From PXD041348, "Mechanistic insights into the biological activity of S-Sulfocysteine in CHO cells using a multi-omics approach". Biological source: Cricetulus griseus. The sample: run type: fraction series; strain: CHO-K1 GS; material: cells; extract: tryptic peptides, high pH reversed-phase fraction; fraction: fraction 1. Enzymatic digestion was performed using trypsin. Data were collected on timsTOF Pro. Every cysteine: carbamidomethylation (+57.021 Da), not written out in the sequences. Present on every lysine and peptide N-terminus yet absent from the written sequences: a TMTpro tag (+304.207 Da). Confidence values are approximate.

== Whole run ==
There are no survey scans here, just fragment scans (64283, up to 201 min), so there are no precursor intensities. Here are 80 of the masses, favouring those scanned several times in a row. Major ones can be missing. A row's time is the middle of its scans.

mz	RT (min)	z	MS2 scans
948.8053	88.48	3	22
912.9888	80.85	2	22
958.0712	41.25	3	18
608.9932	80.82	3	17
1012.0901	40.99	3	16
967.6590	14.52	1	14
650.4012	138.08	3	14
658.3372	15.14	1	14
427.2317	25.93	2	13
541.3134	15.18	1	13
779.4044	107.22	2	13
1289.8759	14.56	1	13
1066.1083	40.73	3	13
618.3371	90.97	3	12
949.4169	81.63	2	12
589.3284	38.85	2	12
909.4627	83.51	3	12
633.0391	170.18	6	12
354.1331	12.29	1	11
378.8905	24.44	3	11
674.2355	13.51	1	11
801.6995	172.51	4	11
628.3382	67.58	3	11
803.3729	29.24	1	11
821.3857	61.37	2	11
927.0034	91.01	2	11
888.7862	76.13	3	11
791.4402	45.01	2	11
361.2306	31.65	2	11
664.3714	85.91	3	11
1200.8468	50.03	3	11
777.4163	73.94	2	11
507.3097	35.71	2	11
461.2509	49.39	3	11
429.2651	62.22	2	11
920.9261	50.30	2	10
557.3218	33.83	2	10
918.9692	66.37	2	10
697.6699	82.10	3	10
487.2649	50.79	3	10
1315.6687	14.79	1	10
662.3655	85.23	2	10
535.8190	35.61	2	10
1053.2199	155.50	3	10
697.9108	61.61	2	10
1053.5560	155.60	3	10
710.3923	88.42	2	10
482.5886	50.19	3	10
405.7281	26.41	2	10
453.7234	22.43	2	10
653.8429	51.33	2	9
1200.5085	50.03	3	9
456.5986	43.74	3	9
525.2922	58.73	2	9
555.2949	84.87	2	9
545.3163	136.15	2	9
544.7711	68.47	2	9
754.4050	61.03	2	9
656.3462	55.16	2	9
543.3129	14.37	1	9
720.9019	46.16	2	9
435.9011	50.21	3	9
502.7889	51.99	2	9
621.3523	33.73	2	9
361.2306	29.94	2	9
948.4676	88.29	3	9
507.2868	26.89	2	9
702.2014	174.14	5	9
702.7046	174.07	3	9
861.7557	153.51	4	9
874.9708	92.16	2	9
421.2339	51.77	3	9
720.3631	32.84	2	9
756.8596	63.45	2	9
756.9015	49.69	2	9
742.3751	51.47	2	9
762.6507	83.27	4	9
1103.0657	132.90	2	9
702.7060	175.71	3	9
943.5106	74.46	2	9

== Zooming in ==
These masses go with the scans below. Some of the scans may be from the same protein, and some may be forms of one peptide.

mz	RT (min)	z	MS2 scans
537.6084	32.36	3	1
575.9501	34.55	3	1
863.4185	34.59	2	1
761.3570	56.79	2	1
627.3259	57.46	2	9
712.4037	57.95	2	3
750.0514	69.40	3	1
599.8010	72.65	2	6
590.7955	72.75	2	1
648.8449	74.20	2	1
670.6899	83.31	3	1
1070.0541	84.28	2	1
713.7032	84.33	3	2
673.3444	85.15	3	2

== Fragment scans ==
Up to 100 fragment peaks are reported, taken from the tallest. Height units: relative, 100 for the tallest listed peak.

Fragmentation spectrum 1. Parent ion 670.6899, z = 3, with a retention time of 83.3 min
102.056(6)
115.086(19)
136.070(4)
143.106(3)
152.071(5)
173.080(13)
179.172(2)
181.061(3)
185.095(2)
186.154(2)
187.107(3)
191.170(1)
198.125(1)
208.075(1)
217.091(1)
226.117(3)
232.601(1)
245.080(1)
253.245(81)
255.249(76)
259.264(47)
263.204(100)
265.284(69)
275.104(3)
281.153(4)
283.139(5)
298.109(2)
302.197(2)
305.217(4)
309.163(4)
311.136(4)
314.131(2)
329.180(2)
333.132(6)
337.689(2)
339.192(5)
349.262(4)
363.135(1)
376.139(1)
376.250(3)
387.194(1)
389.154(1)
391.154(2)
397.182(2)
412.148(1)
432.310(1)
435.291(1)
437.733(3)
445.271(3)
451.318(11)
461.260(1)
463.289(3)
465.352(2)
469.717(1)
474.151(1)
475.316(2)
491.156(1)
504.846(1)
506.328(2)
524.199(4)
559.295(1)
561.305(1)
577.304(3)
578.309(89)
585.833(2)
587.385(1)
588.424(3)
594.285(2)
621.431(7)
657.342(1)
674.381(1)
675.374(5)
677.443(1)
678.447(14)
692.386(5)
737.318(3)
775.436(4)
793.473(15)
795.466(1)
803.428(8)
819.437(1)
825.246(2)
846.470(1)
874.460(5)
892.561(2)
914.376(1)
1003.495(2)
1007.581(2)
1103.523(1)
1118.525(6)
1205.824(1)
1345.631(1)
Ion assignments: {"451.318": "y1", "621.431": "y3", "678.447": "y4", "793.473": "y5", "1007.581": "y7", "376.250": "b1", "463.289": "b2", "578.309": "b3", "675.374": "b4", "803.428": "b5", "874.460": "b6", "1003.495": "b7", "1118.525": "b8", "445.271": "b2-18", "657.342": "b4-18", "435.291": "a2", "846.470": "a6", "102.056": "immonium E", "305.217": "intact tag"}
Peptide: ASDPQAEDVDGGLK
Probability correct: 99%
From: F-actin-capping protein subunit alpha (Capza1, A0A8C2LCE2)

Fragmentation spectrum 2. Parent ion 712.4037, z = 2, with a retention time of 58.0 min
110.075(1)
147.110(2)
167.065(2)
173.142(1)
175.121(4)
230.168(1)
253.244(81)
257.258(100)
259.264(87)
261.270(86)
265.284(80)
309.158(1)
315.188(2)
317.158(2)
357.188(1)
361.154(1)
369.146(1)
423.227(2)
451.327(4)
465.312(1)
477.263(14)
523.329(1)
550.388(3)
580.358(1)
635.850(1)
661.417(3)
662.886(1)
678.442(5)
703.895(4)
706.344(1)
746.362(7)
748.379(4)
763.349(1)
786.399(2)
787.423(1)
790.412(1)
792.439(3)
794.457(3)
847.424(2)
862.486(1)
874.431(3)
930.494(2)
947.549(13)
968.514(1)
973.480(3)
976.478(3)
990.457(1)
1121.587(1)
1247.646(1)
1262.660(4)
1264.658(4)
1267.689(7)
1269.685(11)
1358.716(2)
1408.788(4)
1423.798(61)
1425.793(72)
Ion assignments: {"451.327": "y1", "550.388": "y2", "678.442": "y3", "947.549": "y6", "477.263": "b2", "746.362": "b5", "874.431": "b6", "973.480": "b7", "661.417": "y3-17", "703.895": "precursor-17(2+)", "1423.798": "precursor"}
Peptide: GDPGDQVK
Probability correct: 90%
From: Constitutive coactivator of PPAR-gamma-like protein 1 isoform X4 (Fam120a, A0A9J7FT24)

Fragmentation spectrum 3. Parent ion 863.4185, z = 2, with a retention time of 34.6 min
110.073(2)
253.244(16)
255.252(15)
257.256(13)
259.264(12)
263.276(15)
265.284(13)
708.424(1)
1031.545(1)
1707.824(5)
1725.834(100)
Ion assignments: {"708.424": "y3", "1031.545": "y6", "1725.834": "precursor", "110.073": "immonium H"}
Peptide: DCDHADEQK
Probability correct: 90%
From: Cellular nucleic acid-binding protein isoform 1 (H671_21513, A0A061HTF4)

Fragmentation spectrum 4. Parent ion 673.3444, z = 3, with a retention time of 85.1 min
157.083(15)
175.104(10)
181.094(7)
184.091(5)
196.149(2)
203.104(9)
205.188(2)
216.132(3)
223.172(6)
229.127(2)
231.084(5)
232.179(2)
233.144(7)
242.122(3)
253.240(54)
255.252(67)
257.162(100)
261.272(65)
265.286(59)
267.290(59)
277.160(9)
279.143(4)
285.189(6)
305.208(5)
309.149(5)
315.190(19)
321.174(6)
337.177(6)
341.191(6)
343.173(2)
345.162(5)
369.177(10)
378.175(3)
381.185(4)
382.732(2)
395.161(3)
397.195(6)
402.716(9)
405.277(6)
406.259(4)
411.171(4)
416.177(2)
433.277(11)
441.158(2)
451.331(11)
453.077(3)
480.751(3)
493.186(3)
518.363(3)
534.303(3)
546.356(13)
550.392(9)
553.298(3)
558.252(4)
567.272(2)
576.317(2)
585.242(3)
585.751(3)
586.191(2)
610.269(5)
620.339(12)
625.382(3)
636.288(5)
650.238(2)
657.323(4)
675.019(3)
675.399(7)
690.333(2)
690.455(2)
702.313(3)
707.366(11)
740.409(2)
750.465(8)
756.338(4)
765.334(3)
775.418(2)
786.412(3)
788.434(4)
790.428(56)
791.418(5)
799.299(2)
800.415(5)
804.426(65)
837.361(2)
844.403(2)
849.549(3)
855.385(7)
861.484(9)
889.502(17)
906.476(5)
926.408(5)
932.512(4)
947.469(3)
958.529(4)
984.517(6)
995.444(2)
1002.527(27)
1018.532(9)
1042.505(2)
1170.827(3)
Ion assignments: -
Peptide: none found
Part of the spectrum fits: QIEDVEPTPSSSSAIR, 3+, precursor 674.02. Ions: b2 546.356, y6 620.339, b3 675.399, y7 707.366, b4 790.428, y8 804.426, y10 1002.527, b6 1018.532

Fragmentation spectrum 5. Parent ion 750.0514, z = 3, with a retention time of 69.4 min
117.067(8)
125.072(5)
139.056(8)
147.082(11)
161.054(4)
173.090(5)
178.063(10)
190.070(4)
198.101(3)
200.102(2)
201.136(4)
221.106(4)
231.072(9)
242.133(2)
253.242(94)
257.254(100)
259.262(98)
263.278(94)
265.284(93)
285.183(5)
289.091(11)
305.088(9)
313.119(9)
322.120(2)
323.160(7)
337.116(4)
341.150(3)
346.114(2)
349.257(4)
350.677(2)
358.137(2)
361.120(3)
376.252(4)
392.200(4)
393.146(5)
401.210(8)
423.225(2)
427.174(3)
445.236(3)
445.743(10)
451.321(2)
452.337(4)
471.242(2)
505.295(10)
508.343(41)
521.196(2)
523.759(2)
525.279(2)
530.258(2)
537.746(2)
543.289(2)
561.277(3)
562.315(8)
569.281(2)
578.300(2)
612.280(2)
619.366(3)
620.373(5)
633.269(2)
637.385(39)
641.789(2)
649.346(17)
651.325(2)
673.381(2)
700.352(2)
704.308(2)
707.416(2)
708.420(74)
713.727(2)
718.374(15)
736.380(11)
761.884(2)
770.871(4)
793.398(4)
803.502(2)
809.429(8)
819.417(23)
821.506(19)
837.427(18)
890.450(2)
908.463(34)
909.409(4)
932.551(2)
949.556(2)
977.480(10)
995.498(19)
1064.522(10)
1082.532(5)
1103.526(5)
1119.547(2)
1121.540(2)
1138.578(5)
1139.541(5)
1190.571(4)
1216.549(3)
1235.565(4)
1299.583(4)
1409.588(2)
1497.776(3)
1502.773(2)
Ion assignments: {"451.321": "y1", "508.343": "y2", "637.385": "y3", "708.420": "y4", "821.506": "y5", "949.556": "y6", "376.252": "b1", "505.295": "b2", "562.315": "b3", "649.346": "b4", "736.380": "b5", "837.427": "b6", "908.463": "b7", "995.498": "b8", "1082.532": "b9", "1139.541": "b10", "1299.583": "b11", "803.502": "y5-18", "718.374": "b5-18", "819.417": "b6-18", "890.450": "b7-18", "977.480": "b8-18", "1064.522": "b9-18", "1121.540": "b10-18", "809.429": "a6"}
Peptide: AEGSSTASSGCQLAEGK
Probability correct: 99%
From: Constitutive coactivator of PPAR-gamma-like protein 1 isoform X4 (Fam120a, A0A9J7FT24)

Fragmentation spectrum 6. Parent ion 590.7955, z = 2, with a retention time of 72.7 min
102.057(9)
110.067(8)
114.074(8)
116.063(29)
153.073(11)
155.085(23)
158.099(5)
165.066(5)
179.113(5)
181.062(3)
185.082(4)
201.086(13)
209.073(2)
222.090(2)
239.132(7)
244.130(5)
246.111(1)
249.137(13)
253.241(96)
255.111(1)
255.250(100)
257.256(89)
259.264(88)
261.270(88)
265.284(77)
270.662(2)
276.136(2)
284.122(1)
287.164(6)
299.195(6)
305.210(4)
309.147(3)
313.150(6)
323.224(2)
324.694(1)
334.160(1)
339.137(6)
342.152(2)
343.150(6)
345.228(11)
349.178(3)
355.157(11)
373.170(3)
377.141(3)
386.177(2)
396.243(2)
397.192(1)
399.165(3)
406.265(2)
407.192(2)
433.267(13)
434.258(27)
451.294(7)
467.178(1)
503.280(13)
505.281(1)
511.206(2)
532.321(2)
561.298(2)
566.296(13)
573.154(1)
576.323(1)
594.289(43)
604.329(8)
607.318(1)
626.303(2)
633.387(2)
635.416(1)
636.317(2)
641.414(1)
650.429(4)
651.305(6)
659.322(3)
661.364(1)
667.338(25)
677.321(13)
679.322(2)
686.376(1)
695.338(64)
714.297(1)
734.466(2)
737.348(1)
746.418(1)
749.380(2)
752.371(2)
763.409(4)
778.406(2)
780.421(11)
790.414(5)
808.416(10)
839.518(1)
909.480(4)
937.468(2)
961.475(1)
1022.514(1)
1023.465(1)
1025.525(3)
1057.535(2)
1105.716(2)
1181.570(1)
Ion assignments: {"244.130": "y3", "373.170": "y4", "434.258": "b1", "594.289": "b2", "695.338": "b3", "808.416": "b4", "937.468": "b5", "677.321": "b3-18", "790.414": "b4-18", "406.265": "a1", "566.296": "a2", "667.338": "a3", "780.421": "a4"}
Peptide: ECTIEAT[-18.0106]A
Probability correct: 85%
From: Cellular nucleic acid-binding protein isoform 1 (H671_21513, A0A061HTF4)

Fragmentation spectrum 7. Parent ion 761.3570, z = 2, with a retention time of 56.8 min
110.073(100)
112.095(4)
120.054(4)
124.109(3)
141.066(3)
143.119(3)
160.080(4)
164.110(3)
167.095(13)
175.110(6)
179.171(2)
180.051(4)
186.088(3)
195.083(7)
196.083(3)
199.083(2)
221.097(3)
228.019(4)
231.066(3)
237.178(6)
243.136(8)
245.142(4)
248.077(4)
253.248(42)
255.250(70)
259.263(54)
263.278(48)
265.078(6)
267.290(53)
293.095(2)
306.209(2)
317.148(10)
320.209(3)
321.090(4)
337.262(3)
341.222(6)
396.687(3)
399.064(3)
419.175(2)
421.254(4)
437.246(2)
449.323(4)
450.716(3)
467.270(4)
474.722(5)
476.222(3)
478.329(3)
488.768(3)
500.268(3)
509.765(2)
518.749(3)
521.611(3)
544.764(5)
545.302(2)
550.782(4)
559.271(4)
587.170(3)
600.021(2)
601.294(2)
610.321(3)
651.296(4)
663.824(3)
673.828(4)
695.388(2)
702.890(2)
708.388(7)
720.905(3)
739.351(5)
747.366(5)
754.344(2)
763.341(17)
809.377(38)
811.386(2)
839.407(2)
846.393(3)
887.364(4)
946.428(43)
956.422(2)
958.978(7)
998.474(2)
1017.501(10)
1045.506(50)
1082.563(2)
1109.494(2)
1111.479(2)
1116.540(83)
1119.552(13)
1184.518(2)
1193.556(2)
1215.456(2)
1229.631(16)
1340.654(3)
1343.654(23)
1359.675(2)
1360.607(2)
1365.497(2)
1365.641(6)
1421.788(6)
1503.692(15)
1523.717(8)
Ion assignments: {"293.095": "y2", "809.377": "b5", "946.428": "b6", "1045.506": "b7", "1116.540": "b8", "1229.631": "b9", "1343.654": "b10", "663.824": "b10-17(2+)", "437.246": "a1", "421.254": "int(HVAI)", "110.073": "immonium H"}
Peptide: CGETGHVAINC
Probability correct: 75%
From: Cellular nucleic acid-binding protein isoform 1 (H671_21513, A0A061HTF4), if the peptide is right

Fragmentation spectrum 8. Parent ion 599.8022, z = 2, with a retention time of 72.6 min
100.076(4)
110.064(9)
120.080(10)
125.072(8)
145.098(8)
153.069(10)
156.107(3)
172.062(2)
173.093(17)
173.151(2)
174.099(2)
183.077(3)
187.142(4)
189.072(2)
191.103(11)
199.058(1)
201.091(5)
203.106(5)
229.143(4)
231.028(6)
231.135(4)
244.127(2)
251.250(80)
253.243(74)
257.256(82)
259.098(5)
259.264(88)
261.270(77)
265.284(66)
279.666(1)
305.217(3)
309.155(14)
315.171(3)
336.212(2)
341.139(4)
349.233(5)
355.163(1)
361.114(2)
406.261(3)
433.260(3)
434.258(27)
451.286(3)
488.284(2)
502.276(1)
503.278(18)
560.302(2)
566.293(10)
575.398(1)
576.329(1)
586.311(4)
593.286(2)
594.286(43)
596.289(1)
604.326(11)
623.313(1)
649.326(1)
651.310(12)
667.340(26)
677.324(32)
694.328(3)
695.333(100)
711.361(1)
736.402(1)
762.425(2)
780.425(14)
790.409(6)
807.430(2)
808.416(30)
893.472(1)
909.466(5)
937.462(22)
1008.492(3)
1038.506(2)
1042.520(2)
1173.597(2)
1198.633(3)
Relative to scan 6, the neutral mass is about 18.01 Da heavier. Shared peaks include scan 6's b1, b2, b3, b4 and b5.
Ion assignments: {"191.103": "y2", "434.258": "b1", "594.286": "b2", "695.333": "b3", "808.416": "b4", "937.462": "b5", "1008.492": "b6", "173.093": "y2-18", "244.127": "y3-18", "677.324": "b3-18", "790.409": "b4-18", "406.261": "a1", "566.293": "a2", "667.340": "a3", "780.425": "a4", "909.466": "a5"}
Peptide: ECTIEATA
Probability correct: 75%
Other candidates: ECTLEATA - 20%
Leucine and isoleucine cannot be told apart here.
From: Cellular nucleic acid-binding protein isoform 1 (H671_21513, A0A061HTF4)

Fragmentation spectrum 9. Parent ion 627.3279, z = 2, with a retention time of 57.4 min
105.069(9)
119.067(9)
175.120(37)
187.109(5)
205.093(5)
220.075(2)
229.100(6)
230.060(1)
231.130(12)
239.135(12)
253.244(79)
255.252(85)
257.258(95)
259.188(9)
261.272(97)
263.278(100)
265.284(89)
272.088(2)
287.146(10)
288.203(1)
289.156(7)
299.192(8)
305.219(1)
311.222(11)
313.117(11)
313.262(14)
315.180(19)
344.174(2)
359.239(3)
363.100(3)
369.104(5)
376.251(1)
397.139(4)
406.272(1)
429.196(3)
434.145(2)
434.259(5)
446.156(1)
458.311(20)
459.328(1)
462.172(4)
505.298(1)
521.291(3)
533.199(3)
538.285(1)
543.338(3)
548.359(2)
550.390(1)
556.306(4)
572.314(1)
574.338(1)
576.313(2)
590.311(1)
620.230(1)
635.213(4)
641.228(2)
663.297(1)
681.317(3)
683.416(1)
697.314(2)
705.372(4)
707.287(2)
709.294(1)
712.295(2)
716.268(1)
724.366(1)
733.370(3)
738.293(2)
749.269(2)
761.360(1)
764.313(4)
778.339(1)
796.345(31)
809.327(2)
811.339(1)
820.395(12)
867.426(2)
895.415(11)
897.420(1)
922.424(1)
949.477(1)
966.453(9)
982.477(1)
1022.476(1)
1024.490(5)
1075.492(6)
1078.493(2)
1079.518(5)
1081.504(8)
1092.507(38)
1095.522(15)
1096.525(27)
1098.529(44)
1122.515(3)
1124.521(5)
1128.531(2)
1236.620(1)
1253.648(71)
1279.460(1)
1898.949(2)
Ion assignments: {"175.120": "y1", "288.203": "y2", "359.239": "y3", "458.311": "y4", "733.370": "y6", "820.395": "y7", "434.259": "b1", "521.291": "b2", "681.317": "b3", "796.345": "b4", "895.415": "b5", "966.453": "b6", "1079.518": "b7", "556.306": "y5-17", "663.297": "b3-18", "778.339": "b4-18", "867.426": "a5", "1253.648": "precursor"}
Peptide: ESCDVALR
Probability correct: 90%
From: F-actin-capping protein subunit alpha (Capza1, A0A8C2LCE2)

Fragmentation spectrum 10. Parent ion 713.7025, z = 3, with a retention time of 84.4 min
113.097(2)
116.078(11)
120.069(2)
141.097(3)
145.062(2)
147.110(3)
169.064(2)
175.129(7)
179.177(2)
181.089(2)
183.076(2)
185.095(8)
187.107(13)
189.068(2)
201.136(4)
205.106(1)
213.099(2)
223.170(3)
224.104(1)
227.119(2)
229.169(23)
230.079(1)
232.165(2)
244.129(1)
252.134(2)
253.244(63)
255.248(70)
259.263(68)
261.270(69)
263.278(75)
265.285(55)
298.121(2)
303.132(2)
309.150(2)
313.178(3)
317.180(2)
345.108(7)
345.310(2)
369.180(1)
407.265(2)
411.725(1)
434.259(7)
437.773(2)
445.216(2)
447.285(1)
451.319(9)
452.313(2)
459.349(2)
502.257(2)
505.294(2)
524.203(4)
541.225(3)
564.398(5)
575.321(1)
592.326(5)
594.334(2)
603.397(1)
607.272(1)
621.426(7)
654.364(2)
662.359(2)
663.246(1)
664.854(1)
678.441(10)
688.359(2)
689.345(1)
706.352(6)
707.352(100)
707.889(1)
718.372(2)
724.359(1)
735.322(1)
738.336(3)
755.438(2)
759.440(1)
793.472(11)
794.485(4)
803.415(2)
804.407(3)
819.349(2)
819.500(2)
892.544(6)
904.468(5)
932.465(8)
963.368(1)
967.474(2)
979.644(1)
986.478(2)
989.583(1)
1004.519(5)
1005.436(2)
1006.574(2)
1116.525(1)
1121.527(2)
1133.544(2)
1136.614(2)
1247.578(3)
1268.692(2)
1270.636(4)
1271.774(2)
Relative to scan 1, the neutral mass is about 129.04 Da heavier. Recurring here: that scan's y1, y3, y4 and y5. Moved by the same mass: scan 1's b1 to 505.294 (b2 here), b2 to 592.326 (b3 here), b3 to 707.352 (b4 here), b4 to 804.407 (b5 here), b5 to 932.465 (b6 here).
Ion assignments: {"451.319": "y1", "564.398": "y2", "621.426": "y3", "678.441": "y4", "793.472": "y5", "892.544": "y6", "1136.614": "y8", "434.259": "b1", "505.294": "b2", "592.326": "b3", "707.352": "b4", "804.407": "b5", "932.465": "b6", "1247.578": "b9", "437.773": "y6-18(2+)", "689.345": "b4-18", "986.478": "b7-17", "904.468": "a6", "230.079": "int(DGG)", "541.225": "int(PQAED)"}
Peptide: EASDPQAEDVDGGLK
Probability correct: 99%
From: F-actin-capping protein subunit alpha (Capza1, A0A8C2LCE2)

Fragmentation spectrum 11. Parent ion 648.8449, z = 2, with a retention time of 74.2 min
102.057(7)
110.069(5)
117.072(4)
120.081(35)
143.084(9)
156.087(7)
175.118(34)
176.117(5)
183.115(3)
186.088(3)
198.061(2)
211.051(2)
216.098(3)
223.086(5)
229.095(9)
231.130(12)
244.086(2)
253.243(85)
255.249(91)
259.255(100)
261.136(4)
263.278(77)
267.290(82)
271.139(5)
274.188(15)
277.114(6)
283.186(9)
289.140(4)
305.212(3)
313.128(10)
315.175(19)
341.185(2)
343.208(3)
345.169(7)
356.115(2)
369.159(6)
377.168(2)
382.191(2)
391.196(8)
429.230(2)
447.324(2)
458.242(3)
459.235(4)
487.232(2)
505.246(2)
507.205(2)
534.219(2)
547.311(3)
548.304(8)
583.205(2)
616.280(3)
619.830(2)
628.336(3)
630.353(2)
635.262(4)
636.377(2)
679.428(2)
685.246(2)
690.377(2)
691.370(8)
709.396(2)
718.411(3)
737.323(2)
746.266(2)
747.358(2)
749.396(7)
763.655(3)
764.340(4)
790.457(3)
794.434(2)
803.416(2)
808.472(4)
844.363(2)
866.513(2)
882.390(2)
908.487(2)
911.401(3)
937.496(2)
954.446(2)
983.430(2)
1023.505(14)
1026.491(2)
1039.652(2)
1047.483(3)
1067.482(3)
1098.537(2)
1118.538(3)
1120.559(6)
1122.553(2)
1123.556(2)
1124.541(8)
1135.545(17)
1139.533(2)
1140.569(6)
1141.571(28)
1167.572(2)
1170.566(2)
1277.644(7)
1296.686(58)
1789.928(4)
Ion assignments: {"175.118": "y1", "274.188": "y2", "749.396": "y6", "548.304": "b2", "794.434": "b4", "908.487": "b5", "1023.505": "b6", "1122.553": "b7", "630.353": "b3-17", "1296.686": "precursor", "120.081": "immonium F", "305.212": "intact tag", "1123.556": "b7 isotope"}
Peptide: NEVFNDVR
Probability correct: 40%
From: F-actin-capping protein subunit alpha (Capza1, A0A8C2LCE2), if the peptide is right

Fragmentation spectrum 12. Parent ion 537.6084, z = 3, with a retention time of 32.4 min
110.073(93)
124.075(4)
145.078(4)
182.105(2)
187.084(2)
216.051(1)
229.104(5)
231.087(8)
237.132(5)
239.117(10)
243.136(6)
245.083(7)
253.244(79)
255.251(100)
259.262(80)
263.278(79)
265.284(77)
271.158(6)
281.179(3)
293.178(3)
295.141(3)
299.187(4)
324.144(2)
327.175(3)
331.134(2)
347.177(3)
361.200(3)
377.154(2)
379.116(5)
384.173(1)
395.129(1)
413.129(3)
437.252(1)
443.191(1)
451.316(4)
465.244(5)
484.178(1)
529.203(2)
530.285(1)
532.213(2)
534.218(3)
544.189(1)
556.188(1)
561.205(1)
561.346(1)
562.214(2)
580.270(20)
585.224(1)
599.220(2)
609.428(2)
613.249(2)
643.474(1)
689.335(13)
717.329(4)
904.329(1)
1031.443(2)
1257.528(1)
Ion assignments: -
Peptide: no reliable match

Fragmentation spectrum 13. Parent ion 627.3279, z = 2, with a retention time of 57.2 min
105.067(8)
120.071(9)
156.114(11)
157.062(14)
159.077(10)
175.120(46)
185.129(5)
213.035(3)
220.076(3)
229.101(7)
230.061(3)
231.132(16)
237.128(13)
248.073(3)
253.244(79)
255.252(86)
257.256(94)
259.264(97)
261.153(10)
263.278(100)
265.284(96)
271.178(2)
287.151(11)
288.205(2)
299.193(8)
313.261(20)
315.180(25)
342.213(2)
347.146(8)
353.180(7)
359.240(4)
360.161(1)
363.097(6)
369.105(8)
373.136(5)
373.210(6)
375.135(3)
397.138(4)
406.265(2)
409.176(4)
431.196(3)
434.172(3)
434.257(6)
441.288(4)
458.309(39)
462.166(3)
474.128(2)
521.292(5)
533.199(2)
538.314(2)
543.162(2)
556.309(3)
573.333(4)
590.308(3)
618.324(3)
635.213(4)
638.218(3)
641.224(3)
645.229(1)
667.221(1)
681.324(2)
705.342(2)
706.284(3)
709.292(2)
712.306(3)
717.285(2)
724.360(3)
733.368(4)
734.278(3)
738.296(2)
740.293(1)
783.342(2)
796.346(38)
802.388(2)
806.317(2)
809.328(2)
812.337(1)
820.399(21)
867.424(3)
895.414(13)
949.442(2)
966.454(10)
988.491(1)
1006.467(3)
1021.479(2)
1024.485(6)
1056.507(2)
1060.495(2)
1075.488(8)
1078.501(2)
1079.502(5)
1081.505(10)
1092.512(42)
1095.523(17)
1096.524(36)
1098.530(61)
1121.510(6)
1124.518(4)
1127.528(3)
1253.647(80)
The same precursor as scan 9 and at about the same time. Shared peaks include scan 9's b5, b6, y1, y2, y3, y4, y6 and y7.
Ion assignments: {"175.120": "y1", "288.205": "y2", "359.240": "y3", "458.309": "y4", "573.333": "y5", "733.368": "y6", "820.399": "y7", "434.257": "b1", "521.292": "b2", "681.324": "b3", "796.346": "b4", "895.414": "b5", "966.454": "b6", "271.178": "y2-17", "342.213": "y3-17", "441.288": "y4-17", "556.309": "y5-17", "802.388": "y7-18", "406.265": "a1", "867.424": "a5", "618.324": "precursor-18(2+)", "1253.647": "precursor"}
Peptide: ESCDVALR
Probability correct: 99%
From: F-actin-capping protein subunit alpha (Capza1, A0A8C2LCE2)

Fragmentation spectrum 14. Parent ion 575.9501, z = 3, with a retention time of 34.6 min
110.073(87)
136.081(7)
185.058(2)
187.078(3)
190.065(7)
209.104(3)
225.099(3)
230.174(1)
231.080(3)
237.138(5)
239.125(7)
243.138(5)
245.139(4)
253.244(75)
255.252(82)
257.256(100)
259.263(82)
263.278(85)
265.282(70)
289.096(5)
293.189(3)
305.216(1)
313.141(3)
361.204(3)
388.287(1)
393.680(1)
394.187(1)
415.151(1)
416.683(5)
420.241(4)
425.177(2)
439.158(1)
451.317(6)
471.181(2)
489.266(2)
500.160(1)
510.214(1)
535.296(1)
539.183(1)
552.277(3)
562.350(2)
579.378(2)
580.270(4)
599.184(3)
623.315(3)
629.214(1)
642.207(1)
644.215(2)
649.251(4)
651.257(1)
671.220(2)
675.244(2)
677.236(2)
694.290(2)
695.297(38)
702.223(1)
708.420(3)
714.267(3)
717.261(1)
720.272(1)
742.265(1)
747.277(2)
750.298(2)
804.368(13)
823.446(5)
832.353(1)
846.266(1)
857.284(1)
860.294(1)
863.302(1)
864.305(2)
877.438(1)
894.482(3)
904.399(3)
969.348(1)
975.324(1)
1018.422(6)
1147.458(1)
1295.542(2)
Ion assignments: {"451.317": "y1", "579.378": "y2", "708.420": "y3", "823.446": "y4", "894.482": "y5", "420.241": "b1", "580.270": "b2", "695.297": "b3", "832.353": "b4", "416.683": "b4(2+)", "1018.422": "b6", "1147.458": "b7", "562.350": "y2-17", "552.277": "a2", "439.158": "int(DHAD)", "110.073": "immonium H", "305.216": "intact tag"}
Peptide: DCDHADEQK
Probability correct: 99%
From: Cellular nucleic acid-binding protein isoform 1 (H671_21513, A0A061HTF4)

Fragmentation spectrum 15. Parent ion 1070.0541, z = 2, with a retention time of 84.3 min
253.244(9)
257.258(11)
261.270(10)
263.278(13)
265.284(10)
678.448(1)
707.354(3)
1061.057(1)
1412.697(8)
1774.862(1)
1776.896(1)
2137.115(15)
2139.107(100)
Ion assignments: {"678.448": "y4", "707.354": "b4", "1061.057": "precursor-18(2+)", "2139.107": "precursor"}
Peptide: EASDPQAEDVDGGLK
Probability correct: 60%
From: F-actin-capping protein subunit alpha (Capza1, A0A8C2LCE2), if the peptide is right

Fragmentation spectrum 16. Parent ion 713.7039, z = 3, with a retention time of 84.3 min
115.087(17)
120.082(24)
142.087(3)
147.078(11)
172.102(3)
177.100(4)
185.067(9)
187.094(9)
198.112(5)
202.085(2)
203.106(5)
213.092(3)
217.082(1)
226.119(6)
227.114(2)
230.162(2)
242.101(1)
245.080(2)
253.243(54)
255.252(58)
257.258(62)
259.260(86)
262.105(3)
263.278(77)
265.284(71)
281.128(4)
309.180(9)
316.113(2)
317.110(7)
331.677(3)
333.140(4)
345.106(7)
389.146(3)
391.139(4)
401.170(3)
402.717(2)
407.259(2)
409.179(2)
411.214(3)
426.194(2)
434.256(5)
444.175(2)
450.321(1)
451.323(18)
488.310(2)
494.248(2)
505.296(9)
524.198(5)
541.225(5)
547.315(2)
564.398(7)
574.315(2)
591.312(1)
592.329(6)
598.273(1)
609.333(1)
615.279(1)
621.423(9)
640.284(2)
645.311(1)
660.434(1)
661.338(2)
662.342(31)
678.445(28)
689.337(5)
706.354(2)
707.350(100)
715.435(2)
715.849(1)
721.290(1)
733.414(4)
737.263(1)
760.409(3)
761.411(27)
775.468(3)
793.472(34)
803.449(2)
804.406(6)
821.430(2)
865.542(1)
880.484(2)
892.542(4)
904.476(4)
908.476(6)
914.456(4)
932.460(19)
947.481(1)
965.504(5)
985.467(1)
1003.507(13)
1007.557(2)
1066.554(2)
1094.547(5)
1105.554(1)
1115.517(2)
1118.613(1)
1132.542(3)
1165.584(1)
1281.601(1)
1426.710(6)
Same precursor as scan 10 and at about the same time. The peaks in common include scan 10's b5, b6, y1, y2, y3, y4, y5 and y6.
Ion assignments: {"451.323": "y1", "564.398": "y2", "621.423": "y3", "678.445": "y4", "793.472": "y5", "892.542": "y6", "1007.557": "y7", "434.256": "b1", "505.296": "b2", "592.329": "b3", "707.350": "b4", "804.406": "b5", "932.460": "b6", "1003.507": "b7", "1132.542": "b8", "660.434": "y4-18", "775.468": "y5-18", "1118.613": "y8-18", "574.315": "b3-18", "689.337": "b4-18", "914.456": "b6-18", "1115.517": "b8-17", "316.113": "int(AED)", "426.194": "int(PQAE)", "444.175": "int(QAED)", "541.225": "int(PQAED)"}
Peptide: EASDPQAEDVDGGLK
Probability correct: 99%
From: F-actin-capping protein subunit alpha (Capza1, A0A8C2LCE2)

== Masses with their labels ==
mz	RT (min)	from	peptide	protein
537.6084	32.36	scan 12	not assigned	-
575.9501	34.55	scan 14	DCDHADEQK	Cellular nucleic acid-binding protein isoform 1 (A0A061HTF4)
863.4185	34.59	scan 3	DCDHADEQK	Cellular nucleic acid-binding protein isoform 1 (A0A061HTF4)
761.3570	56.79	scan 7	CGETGHVAINC (uncertain)	Cellular nucleic acid-binding protein isoform 1 (A0A061HTF4), if the peptide is right
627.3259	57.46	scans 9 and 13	ESCDVALR	Capza1
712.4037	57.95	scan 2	GDPGDQVK	Fam120a
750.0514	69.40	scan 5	AEGSSTASSGCQLAEGK	Fam120a
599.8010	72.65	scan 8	ECTIEATA (I or L uncertain)	Cellular nucleic acid-binding protein isoform 1 (A0A061HTF4)
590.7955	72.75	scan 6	ECTIEAT[-18.0106]A	Cellular nucleic acid-binding protein isoform 1 (A0A061HTF4)
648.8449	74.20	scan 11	NEVFNDVR (only a guess)	Capza1, if the peptide is right
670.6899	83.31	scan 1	ASDPQAEDVDGGLK	Capza1
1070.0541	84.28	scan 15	EASDPQAEDVDGGLK (uncertain)	Capza1, if the peptide is right
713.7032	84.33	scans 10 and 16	EASDPQAEDVDGGLK	Capza1
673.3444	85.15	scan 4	not assigned	-

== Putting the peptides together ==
- Scans 1, 9, 10, 13 and 16: 3 peptides of F-actin-capping protein subunit alpha (Capza1, A0A8C2LCE2). These scans cover residues 104-118 and 122-129 of its 286 residues. Scans 11 and 15 may belong here too.
- Scans 2 and 5: 2 peptides of Constitutive coactivator of PPAR-gamma-like protein 1 isoform X4 (Fam120a, A0A9J7FT24). These scans cover residues 493-517 of its 1119 residues.
- Scans 3, 6, 8 and 14: 2 peptides of Cellular nucleic acid-binding protein isoform 1 (H671_21513, A0A061HTF4). These scans cover residues 69-77 and 129-136 of its 136 residues. Scan 7 may belong here too.